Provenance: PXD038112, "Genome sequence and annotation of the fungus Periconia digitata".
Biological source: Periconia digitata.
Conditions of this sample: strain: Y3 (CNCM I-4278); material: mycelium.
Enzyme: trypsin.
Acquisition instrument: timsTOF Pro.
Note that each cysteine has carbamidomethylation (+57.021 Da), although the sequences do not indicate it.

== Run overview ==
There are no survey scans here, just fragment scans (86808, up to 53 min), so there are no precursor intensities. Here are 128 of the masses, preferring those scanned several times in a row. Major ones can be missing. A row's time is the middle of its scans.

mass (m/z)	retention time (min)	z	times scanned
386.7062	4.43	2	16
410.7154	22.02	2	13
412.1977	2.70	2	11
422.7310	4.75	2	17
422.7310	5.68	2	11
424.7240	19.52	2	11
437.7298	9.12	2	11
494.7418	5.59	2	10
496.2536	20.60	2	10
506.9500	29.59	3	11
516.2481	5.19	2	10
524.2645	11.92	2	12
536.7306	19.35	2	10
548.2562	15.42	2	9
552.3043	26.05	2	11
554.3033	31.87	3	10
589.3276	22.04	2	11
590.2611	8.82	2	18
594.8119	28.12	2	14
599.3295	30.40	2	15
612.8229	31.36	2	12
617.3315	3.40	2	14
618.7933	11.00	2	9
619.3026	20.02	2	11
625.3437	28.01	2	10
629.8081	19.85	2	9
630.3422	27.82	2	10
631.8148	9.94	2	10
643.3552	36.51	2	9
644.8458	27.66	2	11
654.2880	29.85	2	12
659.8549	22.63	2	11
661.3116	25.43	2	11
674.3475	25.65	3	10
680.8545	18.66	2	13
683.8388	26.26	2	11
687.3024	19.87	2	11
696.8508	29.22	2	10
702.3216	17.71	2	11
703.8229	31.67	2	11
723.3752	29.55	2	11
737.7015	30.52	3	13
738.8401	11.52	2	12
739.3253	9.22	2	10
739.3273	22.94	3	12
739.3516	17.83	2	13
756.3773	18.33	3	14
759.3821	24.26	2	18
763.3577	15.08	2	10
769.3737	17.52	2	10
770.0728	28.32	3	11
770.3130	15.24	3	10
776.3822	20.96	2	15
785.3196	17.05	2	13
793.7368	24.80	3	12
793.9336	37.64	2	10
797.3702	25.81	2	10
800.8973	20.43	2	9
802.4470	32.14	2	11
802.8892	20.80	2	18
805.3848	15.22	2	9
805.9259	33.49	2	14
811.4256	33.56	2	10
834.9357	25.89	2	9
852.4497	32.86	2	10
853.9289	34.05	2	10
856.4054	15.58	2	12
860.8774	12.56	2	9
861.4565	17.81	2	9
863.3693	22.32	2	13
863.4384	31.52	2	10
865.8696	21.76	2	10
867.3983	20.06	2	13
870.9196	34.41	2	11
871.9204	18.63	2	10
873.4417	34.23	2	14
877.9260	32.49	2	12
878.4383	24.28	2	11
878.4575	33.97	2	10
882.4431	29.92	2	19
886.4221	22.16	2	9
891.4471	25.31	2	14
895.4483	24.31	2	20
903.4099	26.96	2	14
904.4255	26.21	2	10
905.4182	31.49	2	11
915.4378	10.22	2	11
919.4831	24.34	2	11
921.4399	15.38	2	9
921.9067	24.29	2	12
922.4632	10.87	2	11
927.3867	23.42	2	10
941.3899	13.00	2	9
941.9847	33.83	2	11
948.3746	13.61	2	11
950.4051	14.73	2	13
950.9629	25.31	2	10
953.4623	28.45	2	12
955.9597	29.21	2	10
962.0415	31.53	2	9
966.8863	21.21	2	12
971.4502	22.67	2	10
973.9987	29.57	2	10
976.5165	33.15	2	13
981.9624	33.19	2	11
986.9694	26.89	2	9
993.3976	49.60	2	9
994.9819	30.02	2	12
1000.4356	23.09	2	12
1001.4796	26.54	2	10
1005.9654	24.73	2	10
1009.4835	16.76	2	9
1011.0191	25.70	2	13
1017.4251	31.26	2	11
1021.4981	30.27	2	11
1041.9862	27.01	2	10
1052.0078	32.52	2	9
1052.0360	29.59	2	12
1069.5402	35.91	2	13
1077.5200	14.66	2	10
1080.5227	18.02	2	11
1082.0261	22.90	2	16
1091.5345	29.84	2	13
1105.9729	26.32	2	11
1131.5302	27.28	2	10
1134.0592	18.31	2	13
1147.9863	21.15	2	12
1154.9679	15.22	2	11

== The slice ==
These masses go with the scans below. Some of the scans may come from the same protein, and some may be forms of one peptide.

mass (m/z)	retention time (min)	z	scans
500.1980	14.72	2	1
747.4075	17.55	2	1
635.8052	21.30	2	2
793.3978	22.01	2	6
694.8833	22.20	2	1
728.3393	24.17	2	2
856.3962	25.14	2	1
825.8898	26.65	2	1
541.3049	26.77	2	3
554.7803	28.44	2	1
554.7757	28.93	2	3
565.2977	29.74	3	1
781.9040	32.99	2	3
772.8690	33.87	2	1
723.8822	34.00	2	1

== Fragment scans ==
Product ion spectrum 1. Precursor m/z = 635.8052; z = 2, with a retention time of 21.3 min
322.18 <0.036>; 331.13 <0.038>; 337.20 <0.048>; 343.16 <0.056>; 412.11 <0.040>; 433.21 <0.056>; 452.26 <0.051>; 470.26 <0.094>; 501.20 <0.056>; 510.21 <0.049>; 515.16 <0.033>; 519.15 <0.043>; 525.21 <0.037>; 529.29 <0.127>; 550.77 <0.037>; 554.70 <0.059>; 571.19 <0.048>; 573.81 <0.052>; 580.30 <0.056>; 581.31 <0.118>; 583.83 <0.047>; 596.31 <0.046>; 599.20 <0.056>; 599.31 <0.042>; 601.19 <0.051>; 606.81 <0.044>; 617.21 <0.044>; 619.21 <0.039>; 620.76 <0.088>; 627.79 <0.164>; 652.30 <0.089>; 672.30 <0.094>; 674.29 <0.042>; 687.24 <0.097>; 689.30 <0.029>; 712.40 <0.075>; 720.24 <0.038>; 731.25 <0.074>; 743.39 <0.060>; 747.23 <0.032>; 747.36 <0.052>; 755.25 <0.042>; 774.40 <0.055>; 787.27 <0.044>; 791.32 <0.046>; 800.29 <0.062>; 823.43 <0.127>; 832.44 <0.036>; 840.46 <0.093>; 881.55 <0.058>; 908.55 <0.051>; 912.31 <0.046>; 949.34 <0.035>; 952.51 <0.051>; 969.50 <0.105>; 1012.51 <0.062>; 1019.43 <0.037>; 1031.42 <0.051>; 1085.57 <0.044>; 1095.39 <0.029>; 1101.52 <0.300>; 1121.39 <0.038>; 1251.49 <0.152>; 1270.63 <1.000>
Assigned peaks: 599.31 [y5]; 712.40 [y6 +L]; 840.46 [y7 +Q]; 969.50 [y8 +E]; 550.77 [y9^2 +M]; 672.30 [b6]; 452.26 [y4-18]; 581.31 [y5-18]; 823.43 [y7-17]
Putative IDs:
1. (+42.01)-AGMEQLEVHSK (very likely, 90%)
Protein: PH domain-containing protein (PDIGIT_LOCUS3359, A0A9W4XJ24)

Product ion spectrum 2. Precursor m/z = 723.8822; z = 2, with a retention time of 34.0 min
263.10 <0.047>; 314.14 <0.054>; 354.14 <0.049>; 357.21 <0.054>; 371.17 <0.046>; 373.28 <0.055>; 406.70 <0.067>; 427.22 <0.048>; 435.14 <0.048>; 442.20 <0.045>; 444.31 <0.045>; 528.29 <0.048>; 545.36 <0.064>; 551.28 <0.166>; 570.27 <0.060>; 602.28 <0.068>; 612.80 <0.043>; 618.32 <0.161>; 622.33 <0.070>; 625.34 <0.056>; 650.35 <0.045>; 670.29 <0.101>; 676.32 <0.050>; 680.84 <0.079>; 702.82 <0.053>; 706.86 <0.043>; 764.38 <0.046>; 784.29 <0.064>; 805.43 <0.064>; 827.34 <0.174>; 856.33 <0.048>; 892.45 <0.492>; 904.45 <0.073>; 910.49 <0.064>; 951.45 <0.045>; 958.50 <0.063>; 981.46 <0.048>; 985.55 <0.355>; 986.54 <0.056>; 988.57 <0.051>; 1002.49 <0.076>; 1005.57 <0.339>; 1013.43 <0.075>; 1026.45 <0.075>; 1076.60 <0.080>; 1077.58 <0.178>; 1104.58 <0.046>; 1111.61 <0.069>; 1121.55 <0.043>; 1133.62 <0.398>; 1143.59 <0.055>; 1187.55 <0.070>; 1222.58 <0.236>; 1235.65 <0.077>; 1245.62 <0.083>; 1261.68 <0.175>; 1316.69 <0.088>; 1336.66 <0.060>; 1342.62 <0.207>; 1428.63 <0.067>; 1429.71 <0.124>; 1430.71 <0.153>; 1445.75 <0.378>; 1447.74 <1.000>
Assigned peaks: 373.28 [y3 +LLK]; 444.31 [y4 +A]; 545.36 [y5 +T]; 805.43 [y7 +EM]; 1005.57 [y9 +IS]; 1076.60 [y10 +A]; 1133.62 [y11 +G]; 1261.68 [y12 +Q]; 314.14 [b3 +ANQ]; 371.17 [b4 +G]; 442.20 [b5 +A]; 1187.55 [b12]; 622.33 [y12-18^2]; 354.14 [b4-17]
Putative IDs:
1. ANQGAISEMTALLK (near certain, 99%)
Protein: Exocyst complex protein EXO70 (PDIGIT_LOCUS219, A0A9W4U1B2)

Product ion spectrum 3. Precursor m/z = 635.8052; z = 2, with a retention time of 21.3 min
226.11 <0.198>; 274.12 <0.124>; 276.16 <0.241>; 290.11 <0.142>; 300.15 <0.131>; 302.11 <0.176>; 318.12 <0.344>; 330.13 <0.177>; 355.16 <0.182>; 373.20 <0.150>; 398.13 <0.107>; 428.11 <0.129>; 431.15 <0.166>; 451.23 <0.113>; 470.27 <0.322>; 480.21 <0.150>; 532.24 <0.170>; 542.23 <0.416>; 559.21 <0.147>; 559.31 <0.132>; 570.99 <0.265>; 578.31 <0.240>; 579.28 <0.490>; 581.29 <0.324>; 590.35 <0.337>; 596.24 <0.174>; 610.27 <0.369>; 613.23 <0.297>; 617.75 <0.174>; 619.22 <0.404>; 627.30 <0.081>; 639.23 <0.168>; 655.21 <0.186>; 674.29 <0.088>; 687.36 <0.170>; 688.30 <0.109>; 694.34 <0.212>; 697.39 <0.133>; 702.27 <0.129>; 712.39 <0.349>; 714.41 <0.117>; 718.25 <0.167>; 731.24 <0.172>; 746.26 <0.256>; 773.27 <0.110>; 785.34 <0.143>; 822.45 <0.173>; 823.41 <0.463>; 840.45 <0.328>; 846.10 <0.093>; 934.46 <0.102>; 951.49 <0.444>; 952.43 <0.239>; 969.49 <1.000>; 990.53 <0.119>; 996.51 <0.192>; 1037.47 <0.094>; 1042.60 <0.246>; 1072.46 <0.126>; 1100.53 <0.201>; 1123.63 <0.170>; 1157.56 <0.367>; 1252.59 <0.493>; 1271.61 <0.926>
Same precursor as scan 1 and at about the same time. Recurring here: that scan's y6, y7 and y8.
Assigned peaks: 470.27 [y4]; 712.39 [y6 +LE]; 840.45 [y7 +Q]; 969.49 [y8 +E]; 1100.53 [y9 +M]; 1157.56 [y10 +G]; 579.28 [y10^2]; 302.11 [b3 +(+42.01)-AGM]; 431.15 [b4 +E]; 559.21 [b5 +Q]; 1037.47 [b9]; 581.29 [y5-18]; 822.45 [y7-18]; 823.41 [y7-17]; 951.49 [y8-18]; 274.12 [a3]
Putative IDs:
1. (+42.01)-AGMEQLEVHSK (near certain, 99%)
Protein: PH domain-containing protein (PDIGIT_LOCUS3359, A0A9W4XJ24)

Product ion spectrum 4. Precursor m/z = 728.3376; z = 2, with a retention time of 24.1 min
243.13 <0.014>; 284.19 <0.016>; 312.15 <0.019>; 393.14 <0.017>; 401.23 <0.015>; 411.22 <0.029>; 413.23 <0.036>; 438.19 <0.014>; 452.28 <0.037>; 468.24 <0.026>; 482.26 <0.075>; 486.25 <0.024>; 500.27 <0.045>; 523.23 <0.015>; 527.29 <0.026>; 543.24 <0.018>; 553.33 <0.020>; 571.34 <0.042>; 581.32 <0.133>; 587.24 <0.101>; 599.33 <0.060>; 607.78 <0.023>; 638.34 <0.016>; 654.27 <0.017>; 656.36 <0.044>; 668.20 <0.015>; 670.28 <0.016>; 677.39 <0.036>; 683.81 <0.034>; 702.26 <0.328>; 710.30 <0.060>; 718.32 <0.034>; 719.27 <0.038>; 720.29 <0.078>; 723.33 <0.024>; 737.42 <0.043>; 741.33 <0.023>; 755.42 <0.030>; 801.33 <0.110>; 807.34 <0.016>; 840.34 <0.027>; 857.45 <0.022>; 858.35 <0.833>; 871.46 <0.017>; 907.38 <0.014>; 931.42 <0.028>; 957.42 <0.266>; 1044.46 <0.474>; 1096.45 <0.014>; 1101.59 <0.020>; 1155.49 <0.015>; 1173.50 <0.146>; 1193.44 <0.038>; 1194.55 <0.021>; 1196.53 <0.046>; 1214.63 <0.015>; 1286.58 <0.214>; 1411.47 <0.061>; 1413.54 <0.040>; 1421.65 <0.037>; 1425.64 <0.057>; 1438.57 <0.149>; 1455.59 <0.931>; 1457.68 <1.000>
Assigned peaks: none
Putative IDs: no confident match

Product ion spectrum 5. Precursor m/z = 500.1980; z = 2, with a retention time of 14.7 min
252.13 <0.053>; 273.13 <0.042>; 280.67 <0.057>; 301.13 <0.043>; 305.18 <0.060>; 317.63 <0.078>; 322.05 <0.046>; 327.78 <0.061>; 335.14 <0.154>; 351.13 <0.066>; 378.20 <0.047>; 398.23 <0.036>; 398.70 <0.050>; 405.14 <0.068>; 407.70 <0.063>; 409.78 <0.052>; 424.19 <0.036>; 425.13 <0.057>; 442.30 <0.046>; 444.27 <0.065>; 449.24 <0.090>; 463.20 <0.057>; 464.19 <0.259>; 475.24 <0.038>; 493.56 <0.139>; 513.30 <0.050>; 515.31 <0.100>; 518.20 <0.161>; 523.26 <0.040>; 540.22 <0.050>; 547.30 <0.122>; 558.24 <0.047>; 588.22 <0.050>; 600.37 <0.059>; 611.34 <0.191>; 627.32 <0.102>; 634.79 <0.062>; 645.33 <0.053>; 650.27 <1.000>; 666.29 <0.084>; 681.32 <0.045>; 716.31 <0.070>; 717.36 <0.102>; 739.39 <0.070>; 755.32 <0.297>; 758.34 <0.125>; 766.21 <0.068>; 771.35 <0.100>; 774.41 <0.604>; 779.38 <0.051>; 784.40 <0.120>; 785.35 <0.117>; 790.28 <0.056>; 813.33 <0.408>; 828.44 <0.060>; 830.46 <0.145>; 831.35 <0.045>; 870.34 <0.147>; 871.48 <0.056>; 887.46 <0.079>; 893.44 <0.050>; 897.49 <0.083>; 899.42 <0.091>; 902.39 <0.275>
Assigned peaks: 335.14 [y2 +CR]; 464.19 [y3 +E]; 650.27 [y4 +W]; 813.33 [y5 +Y]; 870.34 [y6 +G]; 518.20 [b4-18]
Putative IDs:
1. EGYWECR (near certain, 99%)
Protein: PH domain-containing protein (PDIGIT_LOCUS3359, A0A9W4XJ24)

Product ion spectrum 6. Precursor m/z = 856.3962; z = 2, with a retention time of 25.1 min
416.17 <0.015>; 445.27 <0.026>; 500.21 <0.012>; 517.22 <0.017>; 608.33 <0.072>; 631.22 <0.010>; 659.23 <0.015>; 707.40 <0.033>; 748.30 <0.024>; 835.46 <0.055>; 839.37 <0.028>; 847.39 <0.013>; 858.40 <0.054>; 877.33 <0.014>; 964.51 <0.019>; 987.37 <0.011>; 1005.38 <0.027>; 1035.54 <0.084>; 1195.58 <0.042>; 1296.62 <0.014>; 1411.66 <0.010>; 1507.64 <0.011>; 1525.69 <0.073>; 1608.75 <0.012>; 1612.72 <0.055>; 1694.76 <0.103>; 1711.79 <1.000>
Assigned peaks: 445.27 [y4]; 608.33 [y5 +Y]; 707.40 [y6 +V]; 835.46 [y7 +Q]; 964.51 [y8 +E]; 1035.54 [y9 +A]; 1195.58 [y10 +C]; 1296.62 [y11 +T]; 1411.66 [y12 +D]; 1525.69 [y13 +N]; 1612.72 [y14 +S]; 416.17 [b4]; 517.22 [b5 +T]; 748.30 [b7 +CA]; 877.33 [b8 +E]; 1005.38 [b9 +Q]; 659.23 [b6-18]; 987.37 [b9-18]; 847.39 [precursor-18^2]; 1711.79 [precursor]
Putative IDs:
1. VSNDTCAEQVYNAIK (near certain, 99%)
Protein: NADP-dependent oxidoreductase domain-containing protein (PDIGIT_LOCUS10505, A0A9W4UNC3)

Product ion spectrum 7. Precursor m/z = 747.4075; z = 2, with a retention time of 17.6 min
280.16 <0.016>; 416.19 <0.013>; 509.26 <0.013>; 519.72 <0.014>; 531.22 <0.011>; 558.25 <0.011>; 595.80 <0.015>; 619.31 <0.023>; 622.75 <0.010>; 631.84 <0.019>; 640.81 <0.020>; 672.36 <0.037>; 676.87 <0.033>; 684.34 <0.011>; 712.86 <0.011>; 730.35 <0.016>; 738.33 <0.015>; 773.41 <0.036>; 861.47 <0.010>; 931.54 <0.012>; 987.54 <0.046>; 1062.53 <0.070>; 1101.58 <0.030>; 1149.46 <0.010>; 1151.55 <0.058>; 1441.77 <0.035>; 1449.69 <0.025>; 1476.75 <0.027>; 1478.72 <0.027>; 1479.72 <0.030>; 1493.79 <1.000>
Assigned peaks: 672.36 [y6]; 773.41 [y7 +T]; 987.54 [y9 +TI]; 1101.58 [y10 +N]
Putative IDs:
1. AAHLNTITPIEASR (likely, 75%)
Protein: PH domain-containing protein (PDIGIT_LOCUS3359, A0A9W4XJ24), if the peptide is right

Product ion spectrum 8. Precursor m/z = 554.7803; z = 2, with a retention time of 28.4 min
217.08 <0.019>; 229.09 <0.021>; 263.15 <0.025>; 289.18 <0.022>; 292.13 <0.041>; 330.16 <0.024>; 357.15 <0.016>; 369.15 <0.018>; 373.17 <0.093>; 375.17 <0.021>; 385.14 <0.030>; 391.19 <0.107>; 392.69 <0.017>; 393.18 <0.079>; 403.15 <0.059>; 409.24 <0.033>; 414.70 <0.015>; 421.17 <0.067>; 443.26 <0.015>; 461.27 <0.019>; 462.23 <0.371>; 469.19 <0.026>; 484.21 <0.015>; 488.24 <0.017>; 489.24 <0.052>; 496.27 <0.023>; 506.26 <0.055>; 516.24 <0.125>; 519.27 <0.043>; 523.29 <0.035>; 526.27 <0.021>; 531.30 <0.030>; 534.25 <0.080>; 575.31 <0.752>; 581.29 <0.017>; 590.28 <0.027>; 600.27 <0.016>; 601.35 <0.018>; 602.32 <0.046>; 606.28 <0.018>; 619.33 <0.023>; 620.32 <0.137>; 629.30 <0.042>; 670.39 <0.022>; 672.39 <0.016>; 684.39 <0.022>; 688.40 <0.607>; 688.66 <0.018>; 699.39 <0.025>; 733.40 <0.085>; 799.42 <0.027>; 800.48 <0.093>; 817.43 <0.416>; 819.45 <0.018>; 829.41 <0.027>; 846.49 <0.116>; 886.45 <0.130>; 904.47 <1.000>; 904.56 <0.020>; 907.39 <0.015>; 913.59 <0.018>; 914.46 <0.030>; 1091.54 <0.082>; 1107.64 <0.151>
Assigned peaks: 391.19 [y3 +ESR]; 462.23 [y4 +A]; 575.31 [y5 +L]; 688.40 [y6 +L]; 817.43 [y7 +E]; 904.47 [y8 +S]; 526.27 [y9^2 +F]; 421.17 [b4]; 534.25 [b5 +L]; 373.17 [y3-18]; 670.39 [y6-18]; 799.42 [y7-18]; 886.45 [y8-18]; 403.15 [b4-18]; 516.24 [b5-18]; 829.41 [b8-18]; 506.26 [a5]
Putative IDs:
1. GFSELLAESR (near certain, 99%)
Protein: PH domain-containing protein (PDIGIT_LOCUS3359, A0A9W4XJ24)

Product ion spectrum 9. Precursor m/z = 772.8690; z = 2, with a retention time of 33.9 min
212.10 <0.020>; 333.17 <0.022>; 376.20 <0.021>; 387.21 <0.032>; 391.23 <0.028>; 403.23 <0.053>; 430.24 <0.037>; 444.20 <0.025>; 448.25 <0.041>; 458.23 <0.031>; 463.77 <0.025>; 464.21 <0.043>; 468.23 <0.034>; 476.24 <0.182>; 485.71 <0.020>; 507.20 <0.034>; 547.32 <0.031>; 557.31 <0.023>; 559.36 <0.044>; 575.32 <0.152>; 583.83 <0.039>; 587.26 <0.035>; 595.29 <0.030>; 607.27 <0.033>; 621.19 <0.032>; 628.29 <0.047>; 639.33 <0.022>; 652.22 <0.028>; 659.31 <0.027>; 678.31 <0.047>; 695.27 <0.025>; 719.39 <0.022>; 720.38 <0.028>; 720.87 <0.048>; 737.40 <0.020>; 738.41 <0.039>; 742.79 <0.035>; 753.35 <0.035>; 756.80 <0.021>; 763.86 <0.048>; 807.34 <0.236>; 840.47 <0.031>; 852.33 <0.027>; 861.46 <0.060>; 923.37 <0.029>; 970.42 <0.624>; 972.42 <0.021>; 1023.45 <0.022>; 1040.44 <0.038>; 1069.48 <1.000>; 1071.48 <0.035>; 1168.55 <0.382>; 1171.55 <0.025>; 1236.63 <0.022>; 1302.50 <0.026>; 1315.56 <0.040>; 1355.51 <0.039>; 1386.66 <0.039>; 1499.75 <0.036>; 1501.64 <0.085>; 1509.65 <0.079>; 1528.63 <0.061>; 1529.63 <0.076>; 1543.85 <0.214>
Assigned peaks: 678.31 [y6]; 807.34 [y7 +E]; 970.42 [y8 +Y]; 485.71 [y8^2]; 1069.48 [y9 +V]; 1168.55 [y10 +V]; 1386.66 [y12 +AF]; 476.24 [b5]; 575.32 [b6 +V]; 212.10 [b3-18]; 557.31 [b6-18]; 720.38 [b7-18]; 448.25 [a5]; 547.32 [a6]; 763.86 [precursor-18^2]; 507.20 [internal VYED]
Putative IDs:
1. GTAFVVYEDVMDAK (very likely, 90%)
Protein: RRM domain-containing protein (PDIGIT_LOCUS8071, A0A9W4UF07)

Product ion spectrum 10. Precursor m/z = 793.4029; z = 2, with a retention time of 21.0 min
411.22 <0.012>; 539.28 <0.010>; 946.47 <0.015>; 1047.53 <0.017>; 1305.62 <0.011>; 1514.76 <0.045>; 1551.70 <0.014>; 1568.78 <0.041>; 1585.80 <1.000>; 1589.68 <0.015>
Assigned peaks: 946.47 [y8]; 1047.53 [y9 +T]; 1514.76 [y13]; 411.22 [b4]; 539.28 [b5 +Q]; 1585.80 [precursor]
Putative IDs:
1. APLEQTNQEDSIIK (very likely, 90%)
Protein: Exocyst complex protein EXO70 (PDIGIT_LOCUS219, A0A9W4U1B2)

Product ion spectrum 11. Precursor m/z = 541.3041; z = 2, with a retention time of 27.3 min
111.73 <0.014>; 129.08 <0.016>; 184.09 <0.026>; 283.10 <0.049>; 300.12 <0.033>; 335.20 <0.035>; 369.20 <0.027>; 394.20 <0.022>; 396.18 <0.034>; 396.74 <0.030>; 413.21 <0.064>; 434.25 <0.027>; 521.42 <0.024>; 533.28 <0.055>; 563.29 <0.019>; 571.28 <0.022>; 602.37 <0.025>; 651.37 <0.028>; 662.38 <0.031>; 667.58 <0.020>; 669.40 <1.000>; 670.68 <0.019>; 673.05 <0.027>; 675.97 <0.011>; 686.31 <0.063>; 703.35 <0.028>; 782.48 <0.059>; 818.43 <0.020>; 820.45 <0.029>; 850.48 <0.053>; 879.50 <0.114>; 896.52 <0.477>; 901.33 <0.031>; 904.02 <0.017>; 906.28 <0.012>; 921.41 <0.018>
Assigned peaks: 669.40 [y6]; 782.48 [y7 +L]; 896.52 [y8 +N]; 413.21 [b4]; 850.48 [b8]; 879.50 [y8-17]; 396.18 [b4-17]
Putative IDs:
1. GQNLPNLLGR (very likely, 90%)
Protein: Cation efflux protein transmembrane domain-containing protein (PDIGIT_LOCUS6823, A0A9W4UDL7)

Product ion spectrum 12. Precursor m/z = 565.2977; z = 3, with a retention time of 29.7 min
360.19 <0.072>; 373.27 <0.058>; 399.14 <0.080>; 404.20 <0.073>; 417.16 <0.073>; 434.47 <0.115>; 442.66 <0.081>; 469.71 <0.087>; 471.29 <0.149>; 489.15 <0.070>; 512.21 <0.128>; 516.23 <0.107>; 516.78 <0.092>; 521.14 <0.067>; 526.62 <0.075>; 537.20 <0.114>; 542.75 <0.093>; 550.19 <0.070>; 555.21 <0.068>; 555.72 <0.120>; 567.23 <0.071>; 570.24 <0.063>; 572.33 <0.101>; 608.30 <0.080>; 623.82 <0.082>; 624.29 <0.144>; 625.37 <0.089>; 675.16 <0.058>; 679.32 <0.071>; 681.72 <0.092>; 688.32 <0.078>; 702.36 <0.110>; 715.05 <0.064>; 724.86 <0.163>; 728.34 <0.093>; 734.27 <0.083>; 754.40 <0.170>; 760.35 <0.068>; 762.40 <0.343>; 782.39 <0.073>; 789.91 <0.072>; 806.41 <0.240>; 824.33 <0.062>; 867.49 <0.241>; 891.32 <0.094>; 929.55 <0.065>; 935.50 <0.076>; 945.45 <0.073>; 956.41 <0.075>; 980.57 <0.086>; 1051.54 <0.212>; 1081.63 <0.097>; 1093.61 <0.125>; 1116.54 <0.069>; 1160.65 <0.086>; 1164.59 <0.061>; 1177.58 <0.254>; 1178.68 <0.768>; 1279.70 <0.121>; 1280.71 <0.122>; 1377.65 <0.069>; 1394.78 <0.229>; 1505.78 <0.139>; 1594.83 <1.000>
Assigned peaks: 625.37 [y5]; 754.40 [y6 +E]; 867.49 [y7 +L]; 980.57 [y8 +L]; 1081.63 [y9 +T]; 1178.68 [y10 +P]; 1279.70 [y11 +T]; 1394.78 [y12 +D]; 762.40 [y13^2 +E]; 1594.83 [y14 +A]; 516.23 [b5]; 1160.65 [y10-18]; 1505.78 [y13-18]; 1051.54 [b10-18]; 417.16 [internal AEDT]; 1280.71 [y11 M+1]
Putative IDs:
1. VAEDTPTLLEHDIIK (near certain, 99%)
Protein: NADP-dependent oxidoreductase domain-containing protein (PDIGIT_LOCUS10505, A0A9W4UNC3)

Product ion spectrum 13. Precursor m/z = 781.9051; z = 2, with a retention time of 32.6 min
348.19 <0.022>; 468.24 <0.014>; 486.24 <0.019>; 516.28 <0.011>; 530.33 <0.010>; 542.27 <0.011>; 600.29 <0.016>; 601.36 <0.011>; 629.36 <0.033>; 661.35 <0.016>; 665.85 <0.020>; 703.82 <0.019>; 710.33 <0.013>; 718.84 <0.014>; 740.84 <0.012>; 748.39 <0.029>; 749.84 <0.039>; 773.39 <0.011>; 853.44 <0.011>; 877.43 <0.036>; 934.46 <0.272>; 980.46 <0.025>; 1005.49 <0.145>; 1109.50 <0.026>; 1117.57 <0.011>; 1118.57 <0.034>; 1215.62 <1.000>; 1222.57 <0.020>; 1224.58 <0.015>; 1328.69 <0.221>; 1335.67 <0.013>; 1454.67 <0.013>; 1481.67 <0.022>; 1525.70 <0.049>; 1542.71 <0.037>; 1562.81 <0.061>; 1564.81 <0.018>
Assigned peaks: 661.35 [y6]; 748.39 [y7 +S]; 877.43 [y8 +E]; 934.46 [y9 +G]; 1005.49 [y10 +A]; 1118.57 [y11 +L]; 1215.62 [y12 +P]; 1328.69 [y13 +L]; 348.19 [b3 +SFL]; 629.36 [b6 +PLA]; 773.39 [precursor-17^2]; 1562.81 [precursor]; 468.24 [internal PLAGE]
Putative IDs:
1. SFLPLAGESNALSTR (near certain, 99%)
Protein: Cation efflux protein transmembrane domain-containing protein (PDIGIT_LOCUS6823, A0A9W4UDL7)

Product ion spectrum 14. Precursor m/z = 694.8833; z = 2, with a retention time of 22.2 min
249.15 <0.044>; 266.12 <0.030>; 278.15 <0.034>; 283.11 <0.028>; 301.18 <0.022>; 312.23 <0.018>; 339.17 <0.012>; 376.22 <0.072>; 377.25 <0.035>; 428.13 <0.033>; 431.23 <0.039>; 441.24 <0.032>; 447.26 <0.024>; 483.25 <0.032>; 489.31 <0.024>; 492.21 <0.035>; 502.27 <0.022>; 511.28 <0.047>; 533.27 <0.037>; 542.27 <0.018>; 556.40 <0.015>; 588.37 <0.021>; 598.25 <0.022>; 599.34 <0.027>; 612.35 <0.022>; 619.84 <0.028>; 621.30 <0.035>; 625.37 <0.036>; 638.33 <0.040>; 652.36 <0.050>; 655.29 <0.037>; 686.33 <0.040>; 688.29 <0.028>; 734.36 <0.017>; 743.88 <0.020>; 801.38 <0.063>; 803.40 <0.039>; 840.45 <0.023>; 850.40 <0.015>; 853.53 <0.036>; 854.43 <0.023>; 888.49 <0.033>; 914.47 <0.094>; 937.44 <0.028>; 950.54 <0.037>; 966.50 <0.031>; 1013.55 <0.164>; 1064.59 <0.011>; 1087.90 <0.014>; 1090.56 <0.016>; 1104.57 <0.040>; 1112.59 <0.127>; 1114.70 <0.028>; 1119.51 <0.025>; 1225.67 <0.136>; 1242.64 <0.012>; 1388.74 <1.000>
Assigned peaks: 638.33 [y5]; 801.38 [y6 +Y]; 914.47 [y7 +L]; 1013.55 [y8 +V]; 1112.59 [y9 +V]; 1225.67 [y10 +L]; 376.22 [b3 +YLV]; 588.37 [b5 +VL]; 888.49 [b7 +YH]; 1242.64 [b10 +QPE]; 483.25 [y4-18]; 621.30 [y5-17]; 1388.74 [precursor]; 312.23 [internal LVV]; 542.27 [internal LYHQ]
Putative IDs:
1. YLVVLYHQPEK (near certain, 99%)
Protein: RRM domain-containing protein (PDIGIT_LOCUS8071, A0A9W4UF07)

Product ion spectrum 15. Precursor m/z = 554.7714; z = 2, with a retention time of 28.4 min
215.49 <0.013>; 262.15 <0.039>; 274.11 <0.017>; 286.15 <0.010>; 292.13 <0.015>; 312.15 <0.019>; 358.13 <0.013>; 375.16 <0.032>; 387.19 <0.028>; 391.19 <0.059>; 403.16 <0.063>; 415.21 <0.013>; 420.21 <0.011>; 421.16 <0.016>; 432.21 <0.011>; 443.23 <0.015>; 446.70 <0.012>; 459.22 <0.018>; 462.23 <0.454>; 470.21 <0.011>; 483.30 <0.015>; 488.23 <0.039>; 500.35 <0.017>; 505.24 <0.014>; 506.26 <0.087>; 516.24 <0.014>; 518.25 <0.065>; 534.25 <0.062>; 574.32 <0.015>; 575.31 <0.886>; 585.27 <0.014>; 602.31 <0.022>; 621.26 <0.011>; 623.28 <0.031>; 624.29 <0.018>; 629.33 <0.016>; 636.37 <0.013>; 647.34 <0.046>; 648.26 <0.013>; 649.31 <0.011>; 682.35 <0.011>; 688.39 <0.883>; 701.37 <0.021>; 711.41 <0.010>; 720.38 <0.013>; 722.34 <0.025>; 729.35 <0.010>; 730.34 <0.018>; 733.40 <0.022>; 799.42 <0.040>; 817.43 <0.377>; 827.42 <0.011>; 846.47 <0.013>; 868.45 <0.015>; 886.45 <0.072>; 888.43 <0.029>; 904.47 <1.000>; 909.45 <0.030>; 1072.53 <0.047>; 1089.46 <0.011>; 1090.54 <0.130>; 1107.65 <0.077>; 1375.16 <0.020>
The same precursor as scan 8 and at about the same time. Shared peaks include that scan's b4, b5, y3, y4, y5, y6, y7 and y8.
Assigned peaks: 262.15 [y2 +SR]; 391.19 [y3 +E]; 462.23 [y4 +A]; 575.31 [y5 +L]; 688.39 [y6 +L]; 817.43 [y7 +E]; 904.47 [y8 +S]; 292.13 [b3 +GFS]; 421.16 [b4 +E]; 534.25 [b5 +L]; 647.34 [b6 +L]; 799.42 [y7-18]; 886.45 [y8-18]; 274.11 [b3-18]; 403.16 [b4-18]; 516.24 [b5-18]; 629.33 [b6-18]; 506.26 [a5]
Putative IDs:
1. GFSELLAESR (very likely, 90%)
Protein: PH domain-containing protein (PDIGIT_LOCUS3359, A0A9W4XJ24)

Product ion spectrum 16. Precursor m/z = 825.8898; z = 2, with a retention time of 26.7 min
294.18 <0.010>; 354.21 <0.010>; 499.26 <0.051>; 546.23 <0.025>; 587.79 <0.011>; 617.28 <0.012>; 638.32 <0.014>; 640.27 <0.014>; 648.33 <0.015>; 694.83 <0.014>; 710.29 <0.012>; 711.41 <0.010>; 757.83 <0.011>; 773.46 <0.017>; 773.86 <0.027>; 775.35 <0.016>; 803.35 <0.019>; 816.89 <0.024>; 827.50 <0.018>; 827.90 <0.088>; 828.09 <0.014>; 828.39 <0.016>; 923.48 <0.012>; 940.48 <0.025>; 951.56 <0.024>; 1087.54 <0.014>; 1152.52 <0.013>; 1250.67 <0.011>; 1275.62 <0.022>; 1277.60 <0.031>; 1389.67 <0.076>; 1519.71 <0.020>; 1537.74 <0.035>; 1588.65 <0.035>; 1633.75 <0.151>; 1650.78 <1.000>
Assigned peaks: 499.26 [y4]; 711.41 [y6 +LV]; 940.48 [y8 +DN]; 1087.54 [y9 +F]; 587.79 [y10^2 +S]; 1275.62 [y11 +T]; 638.32 [y11^2]; 1389.67 [y12 +N]; 1152.52 [b10]; 1519.71 [y13-17]; 546.23 [b5-18]; 816.89 [precursor-18^2]; 1650.78 [precursor]
Putative IDs:
1. NFNTSFDNLVSQHK (near certain, 99%)
Protein: Exocyst complex protein EXO70 (PDIGIT_LOCUS219, A0A9W4U1B2)

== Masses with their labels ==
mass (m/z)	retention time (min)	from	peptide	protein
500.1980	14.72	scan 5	EGYWECR	PH domain-containing protein (A0A9W4XJ24)
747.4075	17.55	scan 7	AAHLNTITPIEASR (uncertain)	PH domain-containing protein (A0A9W4XJ24), if the peptide is right
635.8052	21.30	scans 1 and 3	(+42.01)-AGMEQLEVHSK	PH domain-containing protein (A0A9W4XJ24)
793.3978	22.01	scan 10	APLEQTNQEDSIIK	Exocyst complex protein EXO70 (A0A9W4U1B2)
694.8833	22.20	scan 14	YLVVLYHQPEK	RRM domain-containing protein (A0A9W4UF07)
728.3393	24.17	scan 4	unassigned	-
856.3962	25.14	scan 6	VSNDTCAEQVYNAIK	NADP-dependent oxidoreductase domain-containing protein (A0A9W4UNC3)
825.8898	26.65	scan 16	NFNTSFDNLVSQHK	Exocyst complex protein EXO70 (A0A9W4U1B2)
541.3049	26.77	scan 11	GQNLPNLLGR	Cation efflux protein transmembrane domain-containing protein (A0A9W4UDL7)
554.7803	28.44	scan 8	GFSELLAESR	PH domain-containing protein (A0A9W4XJ24)
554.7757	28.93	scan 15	GFSELLAESR	PH domain-containing protein (A0A9W4XJ24)
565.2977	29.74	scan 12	VAEDTPTLLEHDIIK	NADP-dependent oxidoreductase domain-containing protein (A0A9W4UNC3)
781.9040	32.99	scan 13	SFLPLAGESNALSTR	Cation efflux protein transmembrane domain-containing protein (A0A9W4UDL7)
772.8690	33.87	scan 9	GTAFVVYEDVMDAK	RRM domain-containing protein (A0A9W4UF07)
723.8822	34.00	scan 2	ANQGAISEMTALLK	Exocyst complex protein EXO70 (A0A9W4U1B2)

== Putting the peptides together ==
- Scans 1, 3, 5, 8 and 15: 3 peptides of PH domain-containing protein (PDIGIT_LOCUS3359, A0A9W4XJ24). These scans cover residues 2-12, 501-510 and 983-989 of its 1003 residues. Scan 7 may belong here too.
- Scans 2, 10 and 16: 3 peptides of Exocyst complex protein EXO70 (PDIGIT_LOCUS219, A0A9W4U1B2). These scans cover residues 80-93, 125-138 and 562-575 of its 632 residues.
- Scans 6 and 12: 2 peptides of NADP-dependent oxidoreductase domain-containing protein (PDIGIT_LOCUS10505, A0A9W4UNC3). These scans cover residues 25-39 and 231-245 of its 322 residues.
- Scans 9 and 14: 2 peptides of RRM domain-containing protein (PDIGIT_LOCUS8071, A0A9W4UF07). These scans cover residues 64-77 and 92-102 of its 127 residues.
- Scans 11 and 13: 2 peptides of Cation efflux protein transmembrane domain-containing protein (PDIGIT_LOCUS6823, A0A9W4UDL7). These scans cover residues 26-50 of its 568 residues.